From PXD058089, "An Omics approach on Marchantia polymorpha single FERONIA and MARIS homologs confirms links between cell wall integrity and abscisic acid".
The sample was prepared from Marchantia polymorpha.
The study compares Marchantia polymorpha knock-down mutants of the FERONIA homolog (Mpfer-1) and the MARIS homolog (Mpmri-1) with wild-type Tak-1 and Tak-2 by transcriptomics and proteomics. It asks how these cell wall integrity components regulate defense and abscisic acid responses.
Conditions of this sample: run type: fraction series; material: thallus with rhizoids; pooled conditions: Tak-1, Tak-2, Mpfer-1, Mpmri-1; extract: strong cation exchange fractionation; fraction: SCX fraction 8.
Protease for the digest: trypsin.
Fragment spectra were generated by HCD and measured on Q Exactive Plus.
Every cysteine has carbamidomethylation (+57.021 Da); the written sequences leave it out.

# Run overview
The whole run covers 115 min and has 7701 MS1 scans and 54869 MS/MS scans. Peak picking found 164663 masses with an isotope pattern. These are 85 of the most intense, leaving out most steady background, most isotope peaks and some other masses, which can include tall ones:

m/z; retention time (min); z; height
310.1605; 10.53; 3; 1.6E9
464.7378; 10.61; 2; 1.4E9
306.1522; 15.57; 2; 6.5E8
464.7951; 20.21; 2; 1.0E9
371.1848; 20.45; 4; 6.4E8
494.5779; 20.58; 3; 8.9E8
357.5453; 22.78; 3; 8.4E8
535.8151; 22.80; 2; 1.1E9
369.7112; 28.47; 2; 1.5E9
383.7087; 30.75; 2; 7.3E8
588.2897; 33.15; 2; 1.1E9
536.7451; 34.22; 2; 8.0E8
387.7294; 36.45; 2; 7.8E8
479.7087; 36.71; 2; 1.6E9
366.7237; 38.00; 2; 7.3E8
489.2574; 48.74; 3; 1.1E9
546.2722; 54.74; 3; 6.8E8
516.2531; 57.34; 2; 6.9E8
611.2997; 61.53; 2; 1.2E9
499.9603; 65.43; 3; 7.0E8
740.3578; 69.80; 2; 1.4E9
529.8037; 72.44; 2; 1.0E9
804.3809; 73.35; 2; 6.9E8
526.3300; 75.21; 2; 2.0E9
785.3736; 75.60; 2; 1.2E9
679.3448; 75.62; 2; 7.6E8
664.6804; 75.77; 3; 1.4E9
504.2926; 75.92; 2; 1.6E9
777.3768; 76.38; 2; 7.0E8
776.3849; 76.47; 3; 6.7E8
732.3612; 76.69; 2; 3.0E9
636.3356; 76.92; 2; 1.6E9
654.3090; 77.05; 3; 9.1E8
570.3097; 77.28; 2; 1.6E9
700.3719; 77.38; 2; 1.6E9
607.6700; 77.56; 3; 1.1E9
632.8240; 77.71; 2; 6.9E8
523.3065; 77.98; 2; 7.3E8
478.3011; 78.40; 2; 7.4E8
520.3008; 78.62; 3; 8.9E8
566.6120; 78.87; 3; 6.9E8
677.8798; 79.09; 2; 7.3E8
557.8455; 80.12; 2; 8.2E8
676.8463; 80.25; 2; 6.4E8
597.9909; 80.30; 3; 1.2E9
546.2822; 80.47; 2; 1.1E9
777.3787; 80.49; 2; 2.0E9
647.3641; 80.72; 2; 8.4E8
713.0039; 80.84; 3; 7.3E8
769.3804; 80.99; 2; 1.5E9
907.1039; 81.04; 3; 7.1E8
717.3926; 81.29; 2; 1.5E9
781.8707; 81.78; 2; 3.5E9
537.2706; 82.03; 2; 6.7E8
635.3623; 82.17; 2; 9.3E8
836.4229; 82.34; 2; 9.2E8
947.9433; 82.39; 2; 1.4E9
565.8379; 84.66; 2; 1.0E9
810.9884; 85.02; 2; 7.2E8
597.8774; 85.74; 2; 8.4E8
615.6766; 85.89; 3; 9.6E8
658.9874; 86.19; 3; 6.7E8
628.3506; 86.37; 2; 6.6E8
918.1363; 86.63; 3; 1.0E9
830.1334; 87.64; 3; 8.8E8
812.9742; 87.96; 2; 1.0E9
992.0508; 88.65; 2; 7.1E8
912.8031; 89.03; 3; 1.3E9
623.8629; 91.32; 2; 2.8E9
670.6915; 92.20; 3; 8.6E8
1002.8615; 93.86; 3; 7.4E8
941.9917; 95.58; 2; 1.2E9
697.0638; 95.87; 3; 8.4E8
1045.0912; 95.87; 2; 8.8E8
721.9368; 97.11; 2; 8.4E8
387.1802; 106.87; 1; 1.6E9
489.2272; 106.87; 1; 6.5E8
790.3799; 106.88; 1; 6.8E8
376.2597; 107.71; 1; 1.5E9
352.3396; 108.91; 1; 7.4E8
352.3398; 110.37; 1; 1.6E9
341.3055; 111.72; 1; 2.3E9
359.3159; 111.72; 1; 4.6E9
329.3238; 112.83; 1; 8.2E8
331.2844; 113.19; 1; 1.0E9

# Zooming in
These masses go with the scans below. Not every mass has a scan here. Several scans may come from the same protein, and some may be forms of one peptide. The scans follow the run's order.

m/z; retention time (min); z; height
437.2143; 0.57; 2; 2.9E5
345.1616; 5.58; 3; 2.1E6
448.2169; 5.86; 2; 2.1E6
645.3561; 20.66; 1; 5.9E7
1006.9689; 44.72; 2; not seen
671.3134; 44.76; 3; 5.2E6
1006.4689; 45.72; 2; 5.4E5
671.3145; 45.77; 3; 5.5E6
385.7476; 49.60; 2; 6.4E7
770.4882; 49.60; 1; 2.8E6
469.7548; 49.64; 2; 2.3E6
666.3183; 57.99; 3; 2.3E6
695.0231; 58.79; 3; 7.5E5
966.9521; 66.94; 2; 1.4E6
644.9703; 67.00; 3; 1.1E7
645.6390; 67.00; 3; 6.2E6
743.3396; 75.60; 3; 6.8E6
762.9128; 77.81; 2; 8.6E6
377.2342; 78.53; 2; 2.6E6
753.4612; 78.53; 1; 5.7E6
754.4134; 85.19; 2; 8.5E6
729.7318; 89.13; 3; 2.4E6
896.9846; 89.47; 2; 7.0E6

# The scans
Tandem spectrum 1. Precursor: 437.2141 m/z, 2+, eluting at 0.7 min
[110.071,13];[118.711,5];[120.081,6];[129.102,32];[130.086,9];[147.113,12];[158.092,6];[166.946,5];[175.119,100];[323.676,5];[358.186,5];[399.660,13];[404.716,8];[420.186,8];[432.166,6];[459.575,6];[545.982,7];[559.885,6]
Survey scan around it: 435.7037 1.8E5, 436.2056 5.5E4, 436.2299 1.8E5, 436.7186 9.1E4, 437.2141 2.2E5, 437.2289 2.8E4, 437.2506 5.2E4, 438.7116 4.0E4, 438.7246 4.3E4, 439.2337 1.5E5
Matched peaks: none
Sequence: unassigned

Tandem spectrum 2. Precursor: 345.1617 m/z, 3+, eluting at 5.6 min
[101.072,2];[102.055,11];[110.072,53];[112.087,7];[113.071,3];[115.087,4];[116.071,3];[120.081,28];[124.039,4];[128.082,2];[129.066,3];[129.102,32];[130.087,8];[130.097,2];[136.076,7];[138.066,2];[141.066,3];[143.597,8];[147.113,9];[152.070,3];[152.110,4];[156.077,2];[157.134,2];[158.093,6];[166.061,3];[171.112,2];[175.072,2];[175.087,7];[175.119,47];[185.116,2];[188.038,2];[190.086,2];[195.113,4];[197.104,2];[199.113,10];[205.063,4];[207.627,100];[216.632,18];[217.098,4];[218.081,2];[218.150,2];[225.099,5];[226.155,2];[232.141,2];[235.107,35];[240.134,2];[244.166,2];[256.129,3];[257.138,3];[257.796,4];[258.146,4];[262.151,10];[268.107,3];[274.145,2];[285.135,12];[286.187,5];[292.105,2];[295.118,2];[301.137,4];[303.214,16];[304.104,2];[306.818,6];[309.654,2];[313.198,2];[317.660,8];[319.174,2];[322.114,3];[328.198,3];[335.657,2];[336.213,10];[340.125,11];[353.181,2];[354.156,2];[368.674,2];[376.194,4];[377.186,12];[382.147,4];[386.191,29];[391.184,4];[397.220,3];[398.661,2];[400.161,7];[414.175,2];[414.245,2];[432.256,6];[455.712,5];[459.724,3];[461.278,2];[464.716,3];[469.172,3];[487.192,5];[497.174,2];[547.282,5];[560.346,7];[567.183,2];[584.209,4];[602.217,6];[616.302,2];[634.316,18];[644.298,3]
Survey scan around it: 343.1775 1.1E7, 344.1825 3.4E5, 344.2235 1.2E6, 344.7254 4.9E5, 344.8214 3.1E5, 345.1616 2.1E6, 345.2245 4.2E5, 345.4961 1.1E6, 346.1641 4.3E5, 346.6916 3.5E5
Matched peaks: y(3)-18(2+) = 207.627; imm(H) = 110.072; y(1) = 175.119; a(2) = 235.107; y(6)(2+) = 386.191; imm(F) = 120.081; y(5) = 634.316; y(3)(2+) = 216.632; y(2) = 303.214; y(6)-18(2+) = 377.186; internal FH = 285.135; internal HSD = 340.125; imm(E) = 102.055; y(5)(2+) = 317.660; y(2)-17(2+) = 143.597; imm(R-17) = 112.087; b(3) = 400.161; b(5) = 602.217; y(1)-17 = 158.093; y(3) = 432.256; y(7)(3+) = 306.818; b(4) = 487.192; internal HS = 225.099; y(4) = 547.282; y(2)-17 = 286.187; y(2)(2+) = 152.110; internal EK = 258.146; b(3)-18 = 382.147; b(5)-18 = 584.209; y(6)(3+) = 257.796; internal HSD-18 = 322.114; y(7)(2+) = 459.724; internal FH-28 = 257.138; y(3)-18 = 414.245; y(4)(2+) = 274.145; internal EK-18 = 240.134; y(5)-18 = 616.302; internal HS-28 = 197.104
Sequence: DFHSDEKR - 99%

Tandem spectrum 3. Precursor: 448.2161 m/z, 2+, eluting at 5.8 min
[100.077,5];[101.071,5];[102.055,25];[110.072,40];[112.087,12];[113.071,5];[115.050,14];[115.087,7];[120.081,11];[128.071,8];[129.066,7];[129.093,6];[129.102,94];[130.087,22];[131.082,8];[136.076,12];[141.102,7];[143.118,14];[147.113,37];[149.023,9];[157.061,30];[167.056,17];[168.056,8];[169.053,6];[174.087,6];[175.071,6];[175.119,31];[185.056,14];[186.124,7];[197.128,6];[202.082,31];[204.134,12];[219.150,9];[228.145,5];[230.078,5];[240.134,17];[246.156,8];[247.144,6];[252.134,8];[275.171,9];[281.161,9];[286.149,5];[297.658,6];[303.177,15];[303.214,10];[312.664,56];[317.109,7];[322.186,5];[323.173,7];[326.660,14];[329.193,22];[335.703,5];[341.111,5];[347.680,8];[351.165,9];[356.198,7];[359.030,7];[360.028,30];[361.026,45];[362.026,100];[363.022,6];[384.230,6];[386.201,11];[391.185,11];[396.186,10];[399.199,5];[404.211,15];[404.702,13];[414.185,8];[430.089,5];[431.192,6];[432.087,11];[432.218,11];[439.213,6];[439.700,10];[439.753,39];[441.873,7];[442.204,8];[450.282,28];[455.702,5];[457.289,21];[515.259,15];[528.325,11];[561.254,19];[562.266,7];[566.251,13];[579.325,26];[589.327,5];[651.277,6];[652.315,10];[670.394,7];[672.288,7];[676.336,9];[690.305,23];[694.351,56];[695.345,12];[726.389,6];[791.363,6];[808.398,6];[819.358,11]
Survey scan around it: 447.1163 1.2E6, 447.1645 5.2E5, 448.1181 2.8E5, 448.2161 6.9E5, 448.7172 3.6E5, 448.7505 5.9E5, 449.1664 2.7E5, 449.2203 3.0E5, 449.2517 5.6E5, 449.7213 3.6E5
Matched peaks: y(1)-18 = 129.102; y(5) = 694.351; y(1) = 147.113; b(2) = 202.082; y(3) = 450.282; y(4) = 579.325; imm(E) = 102.055; y(1)-17 = 130.087; b(2)-17 = 185.056; y(6)(2+) = 404.702; imm(R-17) = 112.087; imm(F) = 120.081; y(6)-17(2+) = 396.186; y(2) = 303.214; precursor-17(2+) = 439.700; y(5)-18 = 676.336; y(4)-18(2+) = 281.161; y(5)(2+) = 347.680; b(3) = 317.109; y(6) = 808.398; a(2) = 174.087; precursor-18(2+) = 439.213; y(6)-17 = 791.363
Sequence: SNDEFRK - 95%

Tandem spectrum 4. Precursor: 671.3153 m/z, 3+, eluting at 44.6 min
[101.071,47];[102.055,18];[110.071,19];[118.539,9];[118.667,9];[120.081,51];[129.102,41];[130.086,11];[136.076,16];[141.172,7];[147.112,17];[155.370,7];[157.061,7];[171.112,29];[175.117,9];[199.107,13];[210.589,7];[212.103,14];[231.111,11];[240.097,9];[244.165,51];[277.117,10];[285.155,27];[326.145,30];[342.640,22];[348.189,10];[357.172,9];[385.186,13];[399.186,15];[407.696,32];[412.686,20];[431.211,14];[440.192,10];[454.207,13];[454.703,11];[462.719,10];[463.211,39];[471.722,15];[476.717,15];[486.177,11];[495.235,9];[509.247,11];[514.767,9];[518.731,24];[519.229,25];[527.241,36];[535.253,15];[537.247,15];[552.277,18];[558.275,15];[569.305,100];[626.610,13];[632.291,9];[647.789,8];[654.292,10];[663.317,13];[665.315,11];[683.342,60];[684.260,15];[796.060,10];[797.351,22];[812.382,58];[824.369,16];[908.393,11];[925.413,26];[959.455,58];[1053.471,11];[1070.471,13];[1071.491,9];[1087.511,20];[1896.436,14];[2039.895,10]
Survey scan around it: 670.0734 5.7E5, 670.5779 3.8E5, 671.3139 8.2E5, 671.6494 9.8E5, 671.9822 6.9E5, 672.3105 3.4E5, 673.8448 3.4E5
Matched peaks: y(5) = 569.305; y(6) = 683.342; y(7) = 812.382; y(8) = 959.455; y(2) = 244.165; imm(F) = 120.081; imm(Q) = 101.071; y(1)-18 = 129.102; b(8)(2+) = 463.211; b(9)(2+) = 527.241; internal NPN = 326.145; a(2) = 171.112; y(5)(2+) = 285.155; b(8) = 925.413; b(5)-18 = 519.229; b(9)-17(2+) = 518.731; b(6)(2+) = 342.640; b(7) = 797.351; y(9) = 1087.511; imm(H) = 110.071; imm(E) = 102.055; y(5)-17 = 552.277; y(1) = 147.112; y(9)-18(2+) = 535.253; y(8)-17(2+) = 471.722; b(5) = 537.247; b(7)(2+) = 399.186; internal PN = 212.103; b(2) = 199.107; y(9)-17 = 1070.471; b(8)-18(2+) = 454.207; b(8)-17(2+) = 454.703; b(8)-17 = 908.393; b(9) = 1053.471; precursor-18(3+) = 665.315; a(5) = 509.247; internal NSHM[+15.9949] = 486.177; y(1)-17 = 130.086; internal FE = 277.117
Sequence: TPNSHM[+15.9949]LQQFENPNNPK - 99%

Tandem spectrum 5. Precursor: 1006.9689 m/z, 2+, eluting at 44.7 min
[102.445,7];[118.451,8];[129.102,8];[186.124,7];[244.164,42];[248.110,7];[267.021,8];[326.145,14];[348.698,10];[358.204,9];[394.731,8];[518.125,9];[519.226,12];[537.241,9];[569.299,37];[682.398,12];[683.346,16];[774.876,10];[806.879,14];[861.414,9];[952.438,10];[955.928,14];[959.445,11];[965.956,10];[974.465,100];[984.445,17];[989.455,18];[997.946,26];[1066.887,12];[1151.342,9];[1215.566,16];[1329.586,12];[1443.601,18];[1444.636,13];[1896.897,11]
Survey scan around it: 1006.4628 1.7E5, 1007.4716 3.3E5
Matched peaks: precursor-64(2+) = 974.465; y(2) = 244.164; y(5) = 569.299; precursor-17(2+) = 997.946; b(12) = 1443.601; y(6) = 683.346; y(10) = 1215.566; internal NPN = 326.145; y(16)(2+) = 955.928; y(13)(2+) = 806.879; b(11) = 1329.586; b(5)-18 = 519.226; y(8) = 959.445; y(13)-64(2+) = 774.876; y(3) = 358.204; b(5) = 537.241; b(8)-64 = 861.414; y(1)-18 = 129.102
Sequence: TPNSHM[+15.9949]LQQFENPNNPK picked at isotope +1 - 99%

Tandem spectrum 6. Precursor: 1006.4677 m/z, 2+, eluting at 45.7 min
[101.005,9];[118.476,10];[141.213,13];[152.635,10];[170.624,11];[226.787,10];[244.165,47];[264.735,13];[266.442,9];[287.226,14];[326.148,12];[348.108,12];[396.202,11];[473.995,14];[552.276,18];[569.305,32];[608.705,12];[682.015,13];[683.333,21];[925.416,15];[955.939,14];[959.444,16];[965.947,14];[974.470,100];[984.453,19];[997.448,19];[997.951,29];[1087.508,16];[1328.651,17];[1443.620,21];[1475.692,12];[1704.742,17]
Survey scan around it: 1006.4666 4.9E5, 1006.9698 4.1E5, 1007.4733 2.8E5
The same neutral mass as scan 4, in a different charge state. The peaks in common include that scan's b(8), y(2), y(5), y(6), y(8) and y(9).
Matched peaks: precursor-64(2+) = 974.470; y(2) = 244.165; y(5) = 569.305; precursor-17(2+) = 997.951; b(12) = 1443.620; y(6) = 683.333; precursor-18(2+) = 997.448; y(5)-17 = 552.276; y(11) = 1328.651; y(9) = 1087.508; y(8) = 959.444; b(8) = 925.416; y(16)(2+) = 955.939; y(12) = 1475.692
Sequence: TPNSHM[+15.9949]LQQFENPNNPK - 90%

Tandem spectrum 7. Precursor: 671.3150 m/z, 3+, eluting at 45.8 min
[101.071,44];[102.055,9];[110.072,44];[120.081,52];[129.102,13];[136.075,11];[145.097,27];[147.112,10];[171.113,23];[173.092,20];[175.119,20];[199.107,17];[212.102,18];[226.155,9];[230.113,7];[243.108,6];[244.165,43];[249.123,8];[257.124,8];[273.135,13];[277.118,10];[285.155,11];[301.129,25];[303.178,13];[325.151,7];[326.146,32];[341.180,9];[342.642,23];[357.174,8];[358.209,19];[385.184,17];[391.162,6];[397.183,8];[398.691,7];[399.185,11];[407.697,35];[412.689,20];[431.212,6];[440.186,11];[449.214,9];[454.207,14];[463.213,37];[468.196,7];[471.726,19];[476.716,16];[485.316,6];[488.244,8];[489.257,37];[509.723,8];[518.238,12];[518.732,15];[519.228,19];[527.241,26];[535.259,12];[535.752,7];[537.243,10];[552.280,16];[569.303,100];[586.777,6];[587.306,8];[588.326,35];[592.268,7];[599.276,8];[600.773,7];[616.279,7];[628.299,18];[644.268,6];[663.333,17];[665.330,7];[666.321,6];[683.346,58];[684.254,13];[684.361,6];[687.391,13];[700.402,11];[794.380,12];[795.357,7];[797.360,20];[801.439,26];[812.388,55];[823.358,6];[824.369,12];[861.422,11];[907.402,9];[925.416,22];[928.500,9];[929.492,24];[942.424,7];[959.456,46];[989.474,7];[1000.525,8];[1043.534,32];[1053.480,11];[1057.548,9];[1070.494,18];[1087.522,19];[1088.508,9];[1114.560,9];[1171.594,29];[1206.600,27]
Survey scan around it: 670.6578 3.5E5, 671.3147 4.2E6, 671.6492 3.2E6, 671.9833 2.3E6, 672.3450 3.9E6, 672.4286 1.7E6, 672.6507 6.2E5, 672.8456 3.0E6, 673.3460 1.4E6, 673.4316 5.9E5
Same precursor as scan 4. The peaks in common include that scan's y(1), y(2), y(5), y(5)(2+), y(6), y(7), y(8) and y(9).
Matched peaks: y(5) = 569.303; y(6) = 683.346; y(7) = 812.388; imm(F) = 120.081; y(8) = 959.456; imm(H) = 110.072; imm(Q) = 101.071; y(2) = 244.165; b(8)(2+) = 463.213; internal NPN = 326.146; b(9)(2+) = 527.241; b(6)(2+) = 342.642; a(2) = 171.113; b(8) = 925.416; b(7) = 797.360; b(5)-18 = 519.228; y(9) = 1087.522; y(3) = 358.209; internal PN = 212.102; y(9)-17 = 1070.494; b(2) = 199.107; y(5)-17 = 552.280; b(9)-17(2+) = 518.732; b(8)-18(2+) = 454.207; y(1)-18 = 129.102; b(9)-18(2+) = 518.238; y(9)-18(2+) = 535.259; y(7)-18 = 794.380; b(7)(2+) = 399.185; y(5)(2+) = 285.155; b(8)-64 = 861.422; b(9) = 1053.480; internal NPNN = 440.186; b(5) = 537.243; y(1) = 147.112; internal FE = 277.118; imm(E) = 102.055; y(2)-18 = 226.155; y(3)-17 = 341.180; internal QQ = 257.124; internal FE-28 = 249.123; b(10)-17(2+) = 592.268; b(10)(2+) = 600.773; y(7)-17 = 795.357; y(9)-17(2+) = 535.752; b(9)-64 = 989.474; y(8)-17 = 942.424; internal FEN = 391.162; y(6)-17 = 666.321
Sequence: TPNSHM[+15.9949]LQQFENPNNPK - 99%

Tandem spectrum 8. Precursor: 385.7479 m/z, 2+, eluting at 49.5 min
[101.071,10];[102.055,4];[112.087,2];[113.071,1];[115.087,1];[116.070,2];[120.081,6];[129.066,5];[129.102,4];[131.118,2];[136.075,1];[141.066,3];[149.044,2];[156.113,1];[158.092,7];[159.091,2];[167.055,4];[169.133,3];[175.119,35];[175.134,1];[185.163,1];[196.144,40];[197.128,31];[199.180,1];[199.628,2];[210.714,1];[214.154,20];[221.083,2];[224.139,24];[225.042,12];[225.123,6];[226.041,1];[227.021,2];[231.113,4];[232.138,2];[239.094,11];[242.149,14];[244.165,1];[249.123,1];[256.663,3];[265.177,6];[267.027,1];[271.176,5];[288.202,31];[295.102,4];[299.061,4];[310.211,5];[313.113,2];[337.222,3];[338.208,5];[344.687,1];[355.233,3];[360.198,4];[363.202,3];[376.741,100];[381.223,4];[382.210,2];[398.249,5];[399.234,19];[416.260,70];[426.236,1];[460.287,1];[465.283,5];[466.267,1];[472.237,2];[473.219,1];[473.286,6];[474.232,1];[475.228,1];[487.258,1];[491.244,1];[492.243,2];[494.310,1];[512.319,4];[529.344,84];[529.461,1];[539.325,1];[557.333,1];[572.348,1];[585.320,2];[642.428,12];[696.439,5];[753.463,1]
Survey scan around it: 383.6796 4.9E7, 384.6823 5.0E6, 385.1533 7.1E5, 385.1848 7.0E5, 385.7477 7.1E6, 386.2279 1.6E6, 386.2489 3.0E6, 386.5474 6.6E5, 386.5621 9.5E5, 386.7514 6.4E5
Matched peaks: precursor-18(2+) = 376.741; y(5) = 529.344; y(4) = 416.260; y(1) = 175.119; y(2) = 288.202; b(2)-18 = 224.139; a(2) = 214.154; y(4)-17 = 399.234; b(2) = 242.149; y(6) = 642.428; a(1) = 101.071; y(1)-17 = 158.092; b(2)-17 = 225.123; y(5)(2+) = 265.177; internal AG = 129.066; y(2)-17 = 271.176; y(4)-18 = 398.249; b(5)-18 = 465.283; b(3)-17 = 338.208; y(5)-17 = 512.319; b(3) = 355.233; y(5)-17(2+) = 256.663; b(3)-18 = 337.222; imm(R-17) = 112.087; b(5)-17 = 466.267
Sequence: QLLAGIR - 99%

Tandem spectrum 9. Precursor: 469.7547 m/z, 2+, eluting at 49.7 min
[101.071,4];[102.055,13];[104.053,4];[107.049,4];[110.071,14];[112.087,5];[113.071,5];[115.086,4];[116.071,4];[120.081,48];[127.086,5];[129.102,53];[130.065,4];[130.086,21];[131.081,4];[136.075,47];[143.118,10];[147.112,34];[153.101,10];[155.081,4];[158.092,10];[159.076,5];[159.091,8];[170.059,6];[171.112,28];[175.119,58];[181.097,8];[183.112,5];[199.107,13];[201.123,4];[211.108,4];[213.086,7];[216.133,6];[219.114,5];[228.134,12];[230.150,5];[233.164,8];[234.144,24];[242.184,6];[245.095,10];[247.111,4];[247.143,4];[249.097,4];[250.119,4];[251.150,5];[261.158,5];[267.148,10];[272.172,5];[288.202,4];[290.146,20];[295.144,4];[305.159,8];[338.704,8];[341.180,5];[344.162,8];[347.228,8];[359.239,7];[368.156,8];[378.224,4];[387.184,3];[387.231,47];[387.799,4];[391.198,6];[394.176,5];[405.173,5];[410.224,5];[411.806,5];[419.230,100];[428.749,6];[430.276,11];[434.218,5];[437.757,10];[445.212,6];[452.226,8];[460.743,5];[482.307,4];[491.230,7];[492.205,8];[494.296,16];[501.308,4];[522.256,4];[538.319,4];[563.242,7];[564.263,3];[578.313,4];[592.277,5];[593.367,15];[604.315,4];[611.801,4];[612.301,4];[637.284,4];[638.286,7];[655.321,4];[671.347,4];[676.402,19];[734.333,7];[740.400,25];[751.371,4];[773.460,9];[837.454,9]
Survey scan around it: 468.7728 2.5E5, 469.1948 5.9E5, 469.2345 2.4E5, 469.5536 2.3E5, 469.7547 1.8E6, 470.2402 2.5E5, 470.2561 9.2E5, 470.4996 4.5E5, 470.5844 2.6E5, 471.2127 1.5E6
Matched peaks: y(7)(2+) = 419.230; y(1)-18 = 129.102; imm(F) = 120.081; y(7)-64(2+) = 387.231; y(1) = 147.112; a(2) = 171.112; y(6) = 740.400; y(2) = 234.144; y(1)-17 = 130.086; y(6)-64 = 676.402; y(4) = 494.296; y(5) = 593.367; b(2) = 199.107; precursor-64(2+) = 437.757; y(7) = 837.454; y(3) = 347.228; internal PM[+15.9949]V = 344.162; b(2)-18 = 181.097; internal PM[+15.9949]VF = 491.230; y(2)-18 = 216.133; b(4) = 445.212; y(7)-18(2+) = 410.224; precursor-18(2+) = 460.743; internal M[+15.9949]VF = 394.176; b(5) = 592.277; internal PM[+15.9949]VFL = 604.315; imm(M) = 104.053
Sequence: TPM[+15.9949]VFLSK - 99%

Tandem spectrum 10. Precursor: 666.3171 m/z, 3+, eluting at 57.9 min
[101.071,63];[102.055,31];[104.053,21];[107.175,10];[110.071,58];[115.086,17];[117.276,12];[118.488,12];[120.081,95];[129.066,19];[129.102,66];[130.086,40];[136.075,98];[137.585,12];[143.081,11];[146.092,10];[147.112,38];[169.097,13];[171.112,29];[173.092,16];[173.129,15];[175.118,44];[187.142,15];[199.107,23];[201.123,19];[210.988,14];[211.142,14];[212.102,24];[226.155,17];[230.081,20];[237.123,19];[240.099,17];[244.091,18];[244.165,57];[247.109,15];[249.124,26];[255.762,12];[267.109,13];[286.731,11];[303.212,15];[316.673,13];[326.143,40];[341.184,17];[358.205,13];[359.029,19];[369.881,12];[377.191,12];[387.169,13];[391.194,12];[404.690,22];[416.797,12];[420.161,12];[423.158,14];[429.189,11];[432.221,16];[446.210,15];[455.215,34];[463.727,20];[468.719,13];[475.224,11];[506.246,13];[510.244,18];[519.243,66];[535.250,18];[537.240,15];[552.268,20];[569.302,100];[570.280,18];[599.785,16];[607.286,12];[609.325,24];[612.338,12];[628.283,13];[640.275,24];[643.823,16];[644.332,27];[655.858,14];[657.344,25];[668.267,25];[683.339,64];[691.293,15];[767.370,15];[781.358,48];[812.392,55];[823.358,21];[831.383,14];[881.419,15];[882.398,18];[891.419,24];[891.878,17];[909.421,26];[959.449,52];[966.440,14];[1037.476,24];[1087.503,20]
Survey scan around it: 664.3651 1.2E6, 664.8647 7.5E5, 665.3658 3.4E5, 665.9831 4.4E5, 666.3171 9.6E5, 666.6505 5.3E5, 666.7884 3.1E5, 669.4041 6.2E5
Matched peaks: y(5) = 569.302; imm(F) = 120.081; y(1)-18 = 129.102; b(9)(2+) = 519.243; y(6) = 683.339; imm(Q) = 101.071; imm(H) = 110.071; y(2) = 244.165; y(7) = 812.392; y(8) = 959.449; b(7) = 781.358; y(1)-17 = 130.086; internal NPN = 326.143; y(1) = 147.112; b(8)(2+) = 455.215; imm(E) = 102.055; a(2) = 171.112; b(8) = 909.421; b(8)-18 = 891.419; b(9) = 1037.476; internal PN = 212.102; b(2) = 199.107; imm(M) = 104.053; y(5)-17 = 552.268; y(9) = 1087.503; y(9)-18(2+) = 535.250; b(9)-18(2+) = 510.244; internal EN = 244.091; y(3)-17 = 341.184; y(2)-18 = 226.155; y(10)-17(2+) = 599.785; b(8)-18(2+) = 446.210; b(5) = 537.240; y(3) = 358.205
Sequence: TPNSHMLQQFENPNNPK picked at isotope +1 - 99%

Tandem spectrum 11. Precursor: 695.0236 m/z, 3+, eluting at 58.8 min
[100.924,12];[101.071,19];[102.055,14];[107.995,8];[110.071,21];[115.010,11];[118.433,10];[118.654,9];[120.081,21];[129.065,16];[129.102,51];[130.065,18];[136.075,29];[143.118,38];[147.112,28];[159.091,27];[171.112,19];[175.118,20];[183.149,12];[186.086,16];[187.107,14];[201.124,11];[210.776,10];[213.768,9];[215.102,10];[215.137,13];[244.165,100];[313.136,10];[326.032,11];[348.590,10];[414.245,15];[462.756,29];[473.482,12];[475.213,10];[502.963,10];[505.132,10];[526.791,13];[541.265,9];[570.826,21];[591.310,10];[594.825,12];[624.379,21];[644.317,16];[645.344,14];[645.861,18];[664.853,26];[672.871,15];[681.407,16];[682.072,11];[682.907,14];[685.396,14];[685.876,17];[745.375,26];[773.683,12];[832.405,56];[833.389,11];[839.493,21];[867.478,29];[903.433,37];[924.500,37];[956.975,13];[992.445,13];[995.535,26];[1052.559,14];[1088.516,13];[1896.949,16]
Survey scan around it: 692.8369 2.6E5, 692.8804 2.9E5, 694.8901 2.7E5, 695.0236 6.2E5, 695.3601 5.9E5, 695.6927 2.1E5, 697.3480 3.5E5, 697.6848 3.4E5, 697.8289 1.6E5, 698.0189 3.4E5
Matched peaks: y(2) = 244.165; y(8) = 832.405; y(1)-18 = 129.102; a(2) = 143.118; b(9) = 924.500; y(9) = 903.433; b(9)(2+) = 462.756; b(8) = 867.478; y(1) = 147.112; imm(W) = 159.091; b(10) = 995.535; y(7) = 745.375; b(6) = 624.379; imm(Q) = 101.071; b(2) = 171.112; y(6) = 644.317; internal GA = 129.065; internal GQ = 186.086; b(7) = 681.407; b(4) = 414.245; b(11) = 1052.559; internal VS = 187.107; imm(E) = 102.055; y(11) = 1088.516; y(19)(2+) = 956.975
Sequence: AVSRPLGWGAGQASTGDEVPK - 99%

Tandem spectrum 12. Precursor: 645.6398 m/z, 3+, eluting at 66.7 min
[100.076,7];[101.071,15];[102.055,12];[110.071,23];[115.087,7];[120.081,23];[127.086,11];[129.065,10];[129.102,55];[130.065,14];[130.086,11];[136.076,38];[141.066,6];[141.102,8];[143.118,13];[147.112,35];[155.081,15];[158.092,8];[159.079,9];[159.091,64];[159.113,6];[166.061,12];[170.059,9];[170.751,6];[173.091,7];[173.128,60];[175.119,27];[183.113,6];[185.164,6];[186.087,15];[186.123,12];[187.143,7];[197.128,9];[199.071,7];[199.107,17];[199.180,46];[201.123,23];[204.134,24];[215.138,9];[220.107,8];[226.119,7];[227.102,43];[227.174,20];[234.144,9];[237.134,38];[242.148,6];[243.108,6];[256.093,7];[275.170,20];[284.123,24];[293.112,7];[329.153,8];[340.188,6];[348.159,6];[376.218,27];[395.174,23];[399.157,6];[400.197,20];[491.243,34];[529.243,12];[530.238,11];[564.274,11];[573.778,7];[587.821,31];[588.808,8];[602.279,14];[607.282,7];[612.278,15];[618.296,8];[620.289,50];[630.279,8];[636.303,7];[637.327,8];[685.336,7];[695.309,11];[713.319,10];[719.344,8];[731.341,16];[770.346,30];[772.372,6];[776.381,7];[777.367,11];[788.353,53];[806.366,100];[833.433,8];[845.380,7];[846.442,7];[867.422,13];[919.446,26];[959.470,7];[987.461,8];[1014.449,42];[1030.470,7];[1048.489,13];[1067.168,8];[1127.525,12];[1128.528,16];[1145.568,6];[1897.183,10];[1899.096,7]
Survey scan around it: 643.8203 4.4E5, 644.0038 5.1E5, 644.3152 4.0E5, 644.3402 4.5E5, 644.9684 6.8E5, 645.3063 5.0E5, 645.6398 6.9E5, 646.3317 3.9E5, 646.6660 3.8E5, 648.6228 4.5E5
Matched peaks: y(7) = 806.366; imm(W) = 159.091; y(1)-18 = 129.102; b(7) = 788.353; y(6) = 620.289; internal PE = 227.102; b(9) = 1014.449; imm(Y) = 136.076; b(2) = 237.134; y(1) = 147.112; y(5) = 491.243; b(7)-18 = 770.346; y(4) = 376.218; y(8) = 919.446; internal GPE = 284.123; y(2) = 204.134; imm(H) = 110.071; y(7)-17(2+) = 395.174; y(3) = 275.170; b(3) = 400.197; internal PE-28 = 199.107; y(10)-17 = 1128.528; b(6) = 731.341; b(5)-18 = 612.278; internal AG-28 = 101.071; internal GP = 155.081; y(6)-18 = 602.279; y(9) = 1048.489; imm(E) = 102.055; b(10) = 1127.525; b(4) = 529.243; y(2)-18 = 186.123; internal GP-28 = 127.086; y(1)-17 = 130.086; b(10)(2+) = 564.274; internal AG = 129.065; b(6)-18 = 713.319; b(5) = 630.279; internal TA = 173.091; y(9)-18 = 1030.470; internal YE = 293.112; internal PEI = 340.188
Sequence: VHYETTGPEIWEDTAGK picked at isotope +2 - 99%

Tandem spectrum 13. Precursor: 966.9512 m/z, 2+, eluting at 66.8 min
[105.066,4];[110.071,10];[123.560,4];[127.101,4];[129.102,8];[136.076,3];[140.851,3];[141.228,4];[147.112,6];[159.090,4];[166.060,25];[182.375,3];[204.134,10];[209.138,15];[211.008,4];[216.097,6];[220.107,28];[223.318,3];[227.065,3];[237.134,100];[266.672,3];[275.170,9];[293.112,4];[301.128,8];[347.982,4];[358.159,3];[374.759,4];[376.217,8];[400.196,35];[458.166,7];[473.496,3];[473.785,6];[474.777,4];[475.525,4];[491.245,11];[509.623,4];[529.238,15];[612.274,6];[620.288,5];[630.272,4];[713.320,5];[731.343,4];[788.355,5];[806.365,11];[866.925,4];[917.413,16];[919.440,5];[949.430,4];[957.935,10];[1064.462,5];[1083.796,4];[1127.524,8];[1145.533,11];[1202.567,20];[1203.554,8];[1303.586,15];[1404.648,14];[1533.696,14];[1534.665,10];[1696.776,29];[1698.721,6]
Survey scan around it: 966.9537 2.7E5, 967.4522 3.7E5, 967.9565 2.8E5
Matched peaks: b(2) = 237.134; b(3) = 400.196; y(15) = 1696.776; y(11) = 1202.567; y(16)(2+) = 917.413; a(2) = 209.138; b(4) = 529.238; y(13) = 1404.648; y(14) = 1533.696; y(7) = 806.365; y(5) = 491.245; y(10) = 1145.533; imm(H) = 110.071; y(2) = 204.134; precursor-18(2+) = 957.935; y(3) = 275.170; internal HY = 301.128; b(10) = 1127.524; y(1)-18 = 129.102; y(4) = 376.217; y(1) = 147.112; b(5)-18 = 612.274; y(6) = 620.288; y(8) = 919.440; b(6)-18 = 713.320; b(7) = 788.355; b(6) = 731.343; internal YE = 293.112; imm(W) = 159.090; imm(Y) = 136.076
Sequence: VHYETTGPEIWEDTAGK - 99%

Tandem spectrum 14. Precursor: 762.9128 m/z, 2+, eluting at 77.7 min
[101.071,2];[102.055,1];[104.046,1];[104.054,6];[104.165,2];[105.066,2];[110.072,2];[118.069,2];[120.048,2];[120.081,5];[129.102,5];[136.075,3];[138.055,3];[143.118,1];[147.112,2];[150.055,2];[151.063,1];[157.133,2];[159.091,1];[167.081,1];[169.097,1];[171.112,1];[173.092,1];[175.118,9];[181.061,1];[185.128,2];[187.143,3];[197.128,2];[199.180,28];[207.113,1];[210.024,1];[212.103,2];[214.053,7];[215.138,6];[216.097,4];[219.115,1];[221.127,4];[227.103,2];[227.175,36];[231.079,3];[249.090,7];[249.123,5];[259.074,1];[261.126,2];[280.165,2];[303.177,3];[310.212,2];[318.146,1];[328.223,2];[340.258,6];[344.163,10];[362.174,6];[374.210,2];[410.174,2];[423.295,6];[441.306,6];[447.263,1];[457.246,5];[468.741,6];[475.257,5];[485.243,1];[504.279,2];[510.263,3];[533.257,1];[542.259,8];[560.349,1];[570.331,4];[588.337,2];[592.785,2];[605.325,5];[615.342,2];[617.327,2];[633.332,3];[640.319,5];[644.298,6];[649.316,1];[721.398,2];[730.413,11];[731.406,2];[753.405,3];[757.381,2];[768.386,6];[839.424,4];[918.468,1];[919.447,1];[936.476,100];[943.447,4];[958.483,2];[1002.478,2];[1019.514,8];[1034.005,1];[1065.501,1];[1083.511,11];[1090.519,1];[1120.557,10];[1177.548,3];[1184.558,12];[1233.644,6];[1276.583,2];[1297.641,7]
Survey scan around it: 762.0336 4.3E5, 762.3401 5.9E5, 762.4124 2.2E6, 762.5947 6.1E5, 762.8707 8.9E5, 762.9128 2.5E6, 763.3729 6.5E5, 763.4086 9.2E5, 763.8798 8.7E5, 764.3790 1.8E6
Matched peaks: y(8) = 936.476; b(2) = 227.175; a(2) = 199.180; y(10) = 1184.558; precursor-64(2+) = 730.413; y(9) = 1083.511; y(10)-64 = 1120.557; internal LTM[+15.9949]-18 = 344.163; y(1) = 175.118; y(9)(2+) = 542.259; y(9)-64 = 1019.514; y(11) = 1297.641; internal TM[+15.9949] = 249.090; internal LTM[+15.9949] = 362.174; y(6) = 768.386; internal LT = 215.138; imm(M) = 104.054; y(11)-64 = 1233.644; b(3) = 340.258; b(4)-18 = 423.295; y(8)(2+) = 468.741; b(4) = 441.306; y(5) = 605.325; y(11)-18(2+) = 640.319; internal ILTM[+15.9949] = 475.257; y(7) = 839.424; b(5)-18 = 570.331; imm(Y) = 136.075; y(9)-64(2+) = 510.263; internal TM[+15.9949]-18 = 231.079; internal LT-28 = 187.143; precursor-18(2+) = 753.405; y(4) = 504.279; internal LT-18 = 197.128; internal ILT-18 = 310.212; b(5) = 588.337; y(10)(2+) = 592.785; internal ILT = 328.223; a(5) = 560.349; internal PA = 169.097; y(9)-18 = 1065.501; y(8)-17 = 919.447; imm(E) = 102.055; y(8)-18 = 918.468; y(9)-18(2+) = 533.257
Sequence: LILTM[+15.9949]PAYTSLER picked at isotope +1 - 99%

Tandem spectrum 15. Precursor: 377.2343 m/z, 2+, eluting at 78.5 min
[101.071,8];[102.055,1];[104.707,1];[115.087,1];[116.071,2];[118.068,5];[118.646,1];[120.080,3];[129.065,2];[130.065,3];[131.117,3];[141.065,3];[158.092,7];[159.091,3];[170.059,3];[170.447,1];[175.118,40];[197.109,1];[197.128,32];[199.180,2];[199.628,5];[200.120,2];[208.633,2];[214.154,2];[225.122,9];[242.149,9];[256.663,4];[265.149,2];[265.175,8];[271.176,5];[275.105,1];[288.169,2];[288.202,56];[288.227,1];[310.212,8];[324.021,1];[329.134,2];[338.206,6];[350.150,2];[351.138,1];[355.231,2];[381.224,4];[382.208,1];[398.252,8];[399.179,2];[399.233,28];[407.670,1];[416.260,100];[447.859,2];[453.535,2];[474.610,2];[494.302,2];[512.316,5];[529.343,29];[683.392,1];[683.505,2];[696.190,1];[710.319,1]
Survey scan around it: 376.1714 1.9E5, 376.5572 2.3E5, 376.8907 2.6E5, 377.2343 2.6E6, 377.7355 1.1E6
Relative to scan 8, this peptide measures about 17.03 Da lighter. Shared peaks include that scan's y(1), y(2), y(4), y(5) and y(5)(2+). Shifted by that mass: scan 8's b(2) to 225.122, b(3) to 338.206.
Matched peaks: y(4) = 416.260; y(2) = 288.202; y(1) = 175.118; a(2) = 197.128; y(5) = 529.343; y(4)-17 = 399.233; internal LAG = 242.149; b(2) = 225.122; y(4)-18 = 398.252; y(5)(2+) = 265.175; imm(Q) = 101.071; a(3) = 310.212; y(1)-17 = 158.092; b(3) = 338.206; y(2)-17 = 271.176; y(5)-17 = 512.316; y(5)-17(2+) = 256.663; internal LLAG = 355.231; y(4)-17(2+) = 200.120; internal AG = 129.065; y(4)(2+) = 208.633
Sequence: [-17.0265]-QLLAGIR - 85%

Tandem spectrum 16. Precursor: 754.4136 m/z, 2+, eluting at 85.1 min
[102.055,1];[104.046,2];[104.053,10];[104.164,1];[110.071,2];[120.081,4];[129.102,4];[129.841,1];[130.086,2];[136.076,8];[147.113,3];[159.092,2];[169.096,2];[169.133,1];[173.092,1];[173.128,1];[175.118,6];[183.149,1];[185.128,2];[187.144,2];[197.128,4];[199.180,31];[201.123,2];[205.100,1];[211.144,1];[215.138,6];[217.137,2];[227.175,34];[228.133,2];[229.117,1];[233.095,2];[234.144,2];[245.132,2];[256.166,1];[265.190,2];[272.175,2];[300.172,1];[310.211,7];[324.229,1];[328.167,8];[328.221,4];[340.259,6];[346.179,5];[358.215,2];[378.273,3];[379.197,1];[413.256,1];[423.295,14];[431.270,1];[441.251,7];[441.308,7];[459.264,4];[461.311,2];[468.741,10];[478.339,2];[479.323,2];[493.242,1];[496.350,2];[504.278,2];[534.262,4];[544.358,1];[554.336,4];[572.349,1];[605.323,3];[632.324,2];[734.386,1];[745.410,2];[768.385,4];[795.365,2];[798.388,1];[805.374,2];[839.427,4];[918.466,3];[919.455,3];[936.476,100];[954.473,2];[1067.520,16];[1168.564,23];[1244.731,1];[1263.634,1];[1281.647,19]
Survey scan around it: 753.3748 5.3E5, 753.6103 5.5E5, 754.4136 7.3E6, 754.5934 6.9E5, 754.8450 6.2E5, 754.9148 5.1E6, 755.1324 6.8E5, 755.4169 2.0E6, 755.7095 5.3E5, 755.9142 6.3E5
Matched peaks: y(8) = 936.476; b(2) = 227.175; a(2) = 199.180; y(10) = 1168.564; y(11) = 1281.647; y(9) = 1067.520; b(4)-18 = 423.295; imm(M) = 104.053; y(8)(2+) = 468.741; internal LTM-18 = 328.167; imm(Y) = 136.076; b(4) = 441.308; internal ILT-18 = 310.211; internal LT = 215.138; b(3) = 340.259; y(1) = 175.118; internal LTM = 346.179; internal ILTM = 459.264; y(9)(2+) = 534.262; internal LT-18 = 197.128; internal ILT = 328.221; y(7) = 839.427; y(6) = 768.385; b(5)-18 = 554.336; y(5) = 605.323; y(8)-18 = 918.466; y(8)-17 = 919.455; internal LT-28 = 187.144; internal PA = 169.096; y(11)-18(2+) = 632.324; internal TM = 233.095; precursor-18(2+) = 745.410; internal SL = 201.123; y(4) = 504.278; internal TM-28 = 205.100; imm(E) = 102.055; y(11)-18 = 1263.634; internal SL-28 = 173.128; b(5) = 572.349
Sequence: LILTMPAYTSLER - 99%

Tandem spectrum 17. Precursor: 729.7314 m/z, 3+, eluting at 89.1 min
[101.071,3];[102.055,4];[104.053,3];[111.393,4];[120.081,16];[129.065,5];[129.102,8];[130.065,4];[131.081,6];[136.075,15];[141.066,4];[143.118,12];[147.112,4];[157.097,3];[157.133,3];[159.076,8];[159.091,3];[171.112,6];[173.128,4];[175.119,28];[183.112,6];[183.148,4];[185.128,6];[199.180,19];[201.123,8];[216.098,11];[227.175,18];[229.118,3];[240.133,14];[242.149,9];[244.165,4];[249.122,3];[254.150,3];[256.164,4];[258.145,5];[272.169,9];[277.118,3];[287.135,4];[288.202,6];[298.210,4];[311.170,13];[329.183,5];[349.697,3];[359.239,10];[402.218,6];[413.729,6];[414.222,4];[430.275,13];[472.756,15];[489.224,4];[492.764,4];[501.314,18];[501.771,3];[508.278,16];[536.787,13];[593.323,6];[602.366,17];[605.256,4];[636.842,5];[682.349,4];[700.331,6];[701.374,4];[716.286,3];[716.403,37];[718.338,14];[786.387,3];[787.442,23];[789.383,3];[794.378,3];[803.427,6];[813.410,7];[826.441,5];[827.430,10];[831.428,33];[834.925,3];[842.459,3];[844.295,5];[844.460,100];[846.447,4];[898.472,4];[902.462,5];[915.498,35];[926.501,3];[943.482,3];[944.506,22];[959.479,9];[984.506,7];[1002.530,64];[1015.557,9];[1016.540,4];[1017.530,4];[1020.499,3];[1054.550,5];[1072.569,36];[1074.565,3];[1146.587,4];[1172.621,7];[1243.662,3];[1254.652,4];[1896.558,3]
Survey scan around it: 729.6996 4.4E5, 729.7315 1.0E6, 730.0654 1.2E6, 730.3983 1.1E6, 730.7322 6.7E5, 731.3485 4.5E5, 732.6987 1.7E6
Matched peaks: y(9) = 844.460; y(11) = 1002.530; y(7) = 716.403; b(11) = 1072.569; y(10) = 915.498; b(8) = 831.428; y(1) = 175.119; y(8) = 787.442; b(9) = 944.506; a(2) = 199.180; y(5) = 501.314; b(2) = 227.175; y(6) = 602.366; b(7) = 718.338; internal GIS-18 = 240.133; y(4) = 430.275; internal GI-28 = 143.118; internal NT = 216.098; y(3) = 359.239; y(9)-17 = 827.430; b(10) = 1015.557; internal LAG = 242.149; internal AS = 159.076; internal IS = 201.123; b(8)-18 = 813.410; y(13) = 1172.621; y(11)-18 = 984.506; y(2) = 288.202; b(7)-18 = 700.331; internal IS-18 = 183.112; internal LA = 185.128; a(8) = 803.427; internal AS-28 = 131.081; y(9)-18(2+) = 413.729; internal GI = 171.112; y(9)-18 = 826.441; b(11)-18 = 1054.550; internal GIS = 258.145; internal AG = 129.065; internal AGIS = 329.183; imm(E) = 102.055; internal AAI = 256.164; y(9)-17(2+) = 414.222; internal IS-28 = 173.128; internal ANT = 287.135; y(10)-17 = 898.472; internal AS-18 = 141.066; y(11)-18(2+) = 492.764; b(3) = 298.210; internal AG-28 = 101.071; y(7)-18(2+) = 349.697; imm(M) = 104.053; y(14) = 1243.662; internal LA-28 = 157.133; y(11)(2+) = 501.771; b(9)-18 = 926.501
Sequence: LLASM[+15.9949]EGILAGISAGANTAAAIR - 99%

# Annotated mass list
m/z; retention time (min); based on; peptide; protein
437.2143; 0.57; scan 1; unlabelled; -
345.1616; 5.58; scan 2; DFHSDEKR; Zinc finger PHD-type domain-containing protein (A0A176VIH2)
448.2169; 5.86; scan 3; SNDEFRK; RRM domain-containing protein (A0A176WBG2)
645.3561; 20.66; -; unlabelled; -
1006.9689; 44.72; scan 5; TPNSHM[+15.9949]LQQFENPNNPK picked at isotope +1; Tryptophan synthase beta chain-like PALP domain-containing protein (A0A176VML6)
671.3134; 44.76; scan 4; TPNSHM[+15.9949]LQQFENPNNPK; Tryptophan synthase beta chain-like PALP domain-containing protein (A0A176VML6)
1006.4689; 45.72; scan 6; TPNSHM[+15.9949]LQQFENPNNPK; Tryptophan synthase beta chain-like PALP domain-containing protein (A0A176VML6)
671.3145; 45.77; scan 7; TPNSHM[+15.9949]LQQFENPNNPK; Tryptophan synthase beta chain-like PALP domain-containing protein (A0A176VML6)
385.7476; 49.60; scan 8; QLLAGIR; Zinc finger PHD-type domain-containing protein (A0A176VIH2)
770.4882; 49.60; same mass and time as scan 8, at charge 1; QLLAGIR; Zinc finger PHD-type domain-containing protein (A0A176VIH2)
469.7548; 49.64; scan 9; TPM[+15.9949]VFLSK; Tryptophan synthase beta chain-like PALP domain-containing protein (A0A176VML6)
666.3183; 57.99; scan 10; TPNSHMLQQFENPNNPK picked at isotope +1; Tryptophan synthase beta chain-like PALP domain-containing protein (A0A176VML6)
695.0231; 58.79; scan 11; AVSRPLGWGAGQASTGDEVPK; RRM domain-containing protein (A0A176WBG2)
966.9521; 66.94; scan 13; VHYETTGPEIWEDTAGK; Tryptophan synthase beta chain-like PALP domain-containing protein (A0A176VML6)
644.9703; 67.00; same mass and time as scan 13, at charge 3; VHYETTGPEIWEDTAGK; Tryptophan synthase beta chain-like PALP domain-containing protein (A0A176VML6)
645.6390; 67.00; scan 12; VHYETTGPEIWEDTAGK picked at isotope +2; Tryptophan synthase beta chain-like PALP domain-containing protein (A0A176VML6)
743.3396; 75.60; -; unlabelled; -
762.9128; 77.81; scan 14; LILTM[+15.9949]PAYTSLER picked at isotope +1; Tryptophan synthase beta chain-like PALP domain-containing protein (A0A176VML6)
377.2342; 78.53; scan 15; [-17.0265]-QLLAGIR; Zinc finger PHD-type domain-containing protein (A0A176VIH2)
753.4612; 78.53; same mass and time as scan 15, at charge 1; [-17.0265]-QLLAGIR; Zinc finger PHD-type domain-containing protein (A0A176VIH2)
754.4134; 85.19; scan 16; LILTMPAYTSLER; Tryptophan synthase beta chain-like PALP domain-containing protein (A0A176VML6)
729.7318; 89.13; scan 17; LLASM[+15.9949]EGILAGISAGANTAAAIR; Tryptophan synthase beta chain-like PALP domain-containing protein (A0A176VML6)
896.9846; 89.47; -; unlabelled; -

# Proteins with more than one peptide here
- Scans 2, 8 and 15: 2 peptides of Zinc finger PHD-type domain-containing protein (AXG93_154s2150, A0A176VIH2). These scans cover residues 835-842 and 1875-1881 of its 2021 residues.
- Scans 3 and 11: 2 peptides of RRM domain-containing protein (AXG93_424s1030, A0A176WBG2). These scans cover residues 829-856 of its 862 residues.
- Scans 4, 5, 6, 7, 9, 10, 12, 13, 14, 16 and 17: 5 peptides of Tryptophan synthase beta chain-like PALP domain-containing protein (AXG93_2543s1100, A0A176VML6). These scans cover residues 73-80, 152-164, 198-231 and 316-338 of its 381 residues.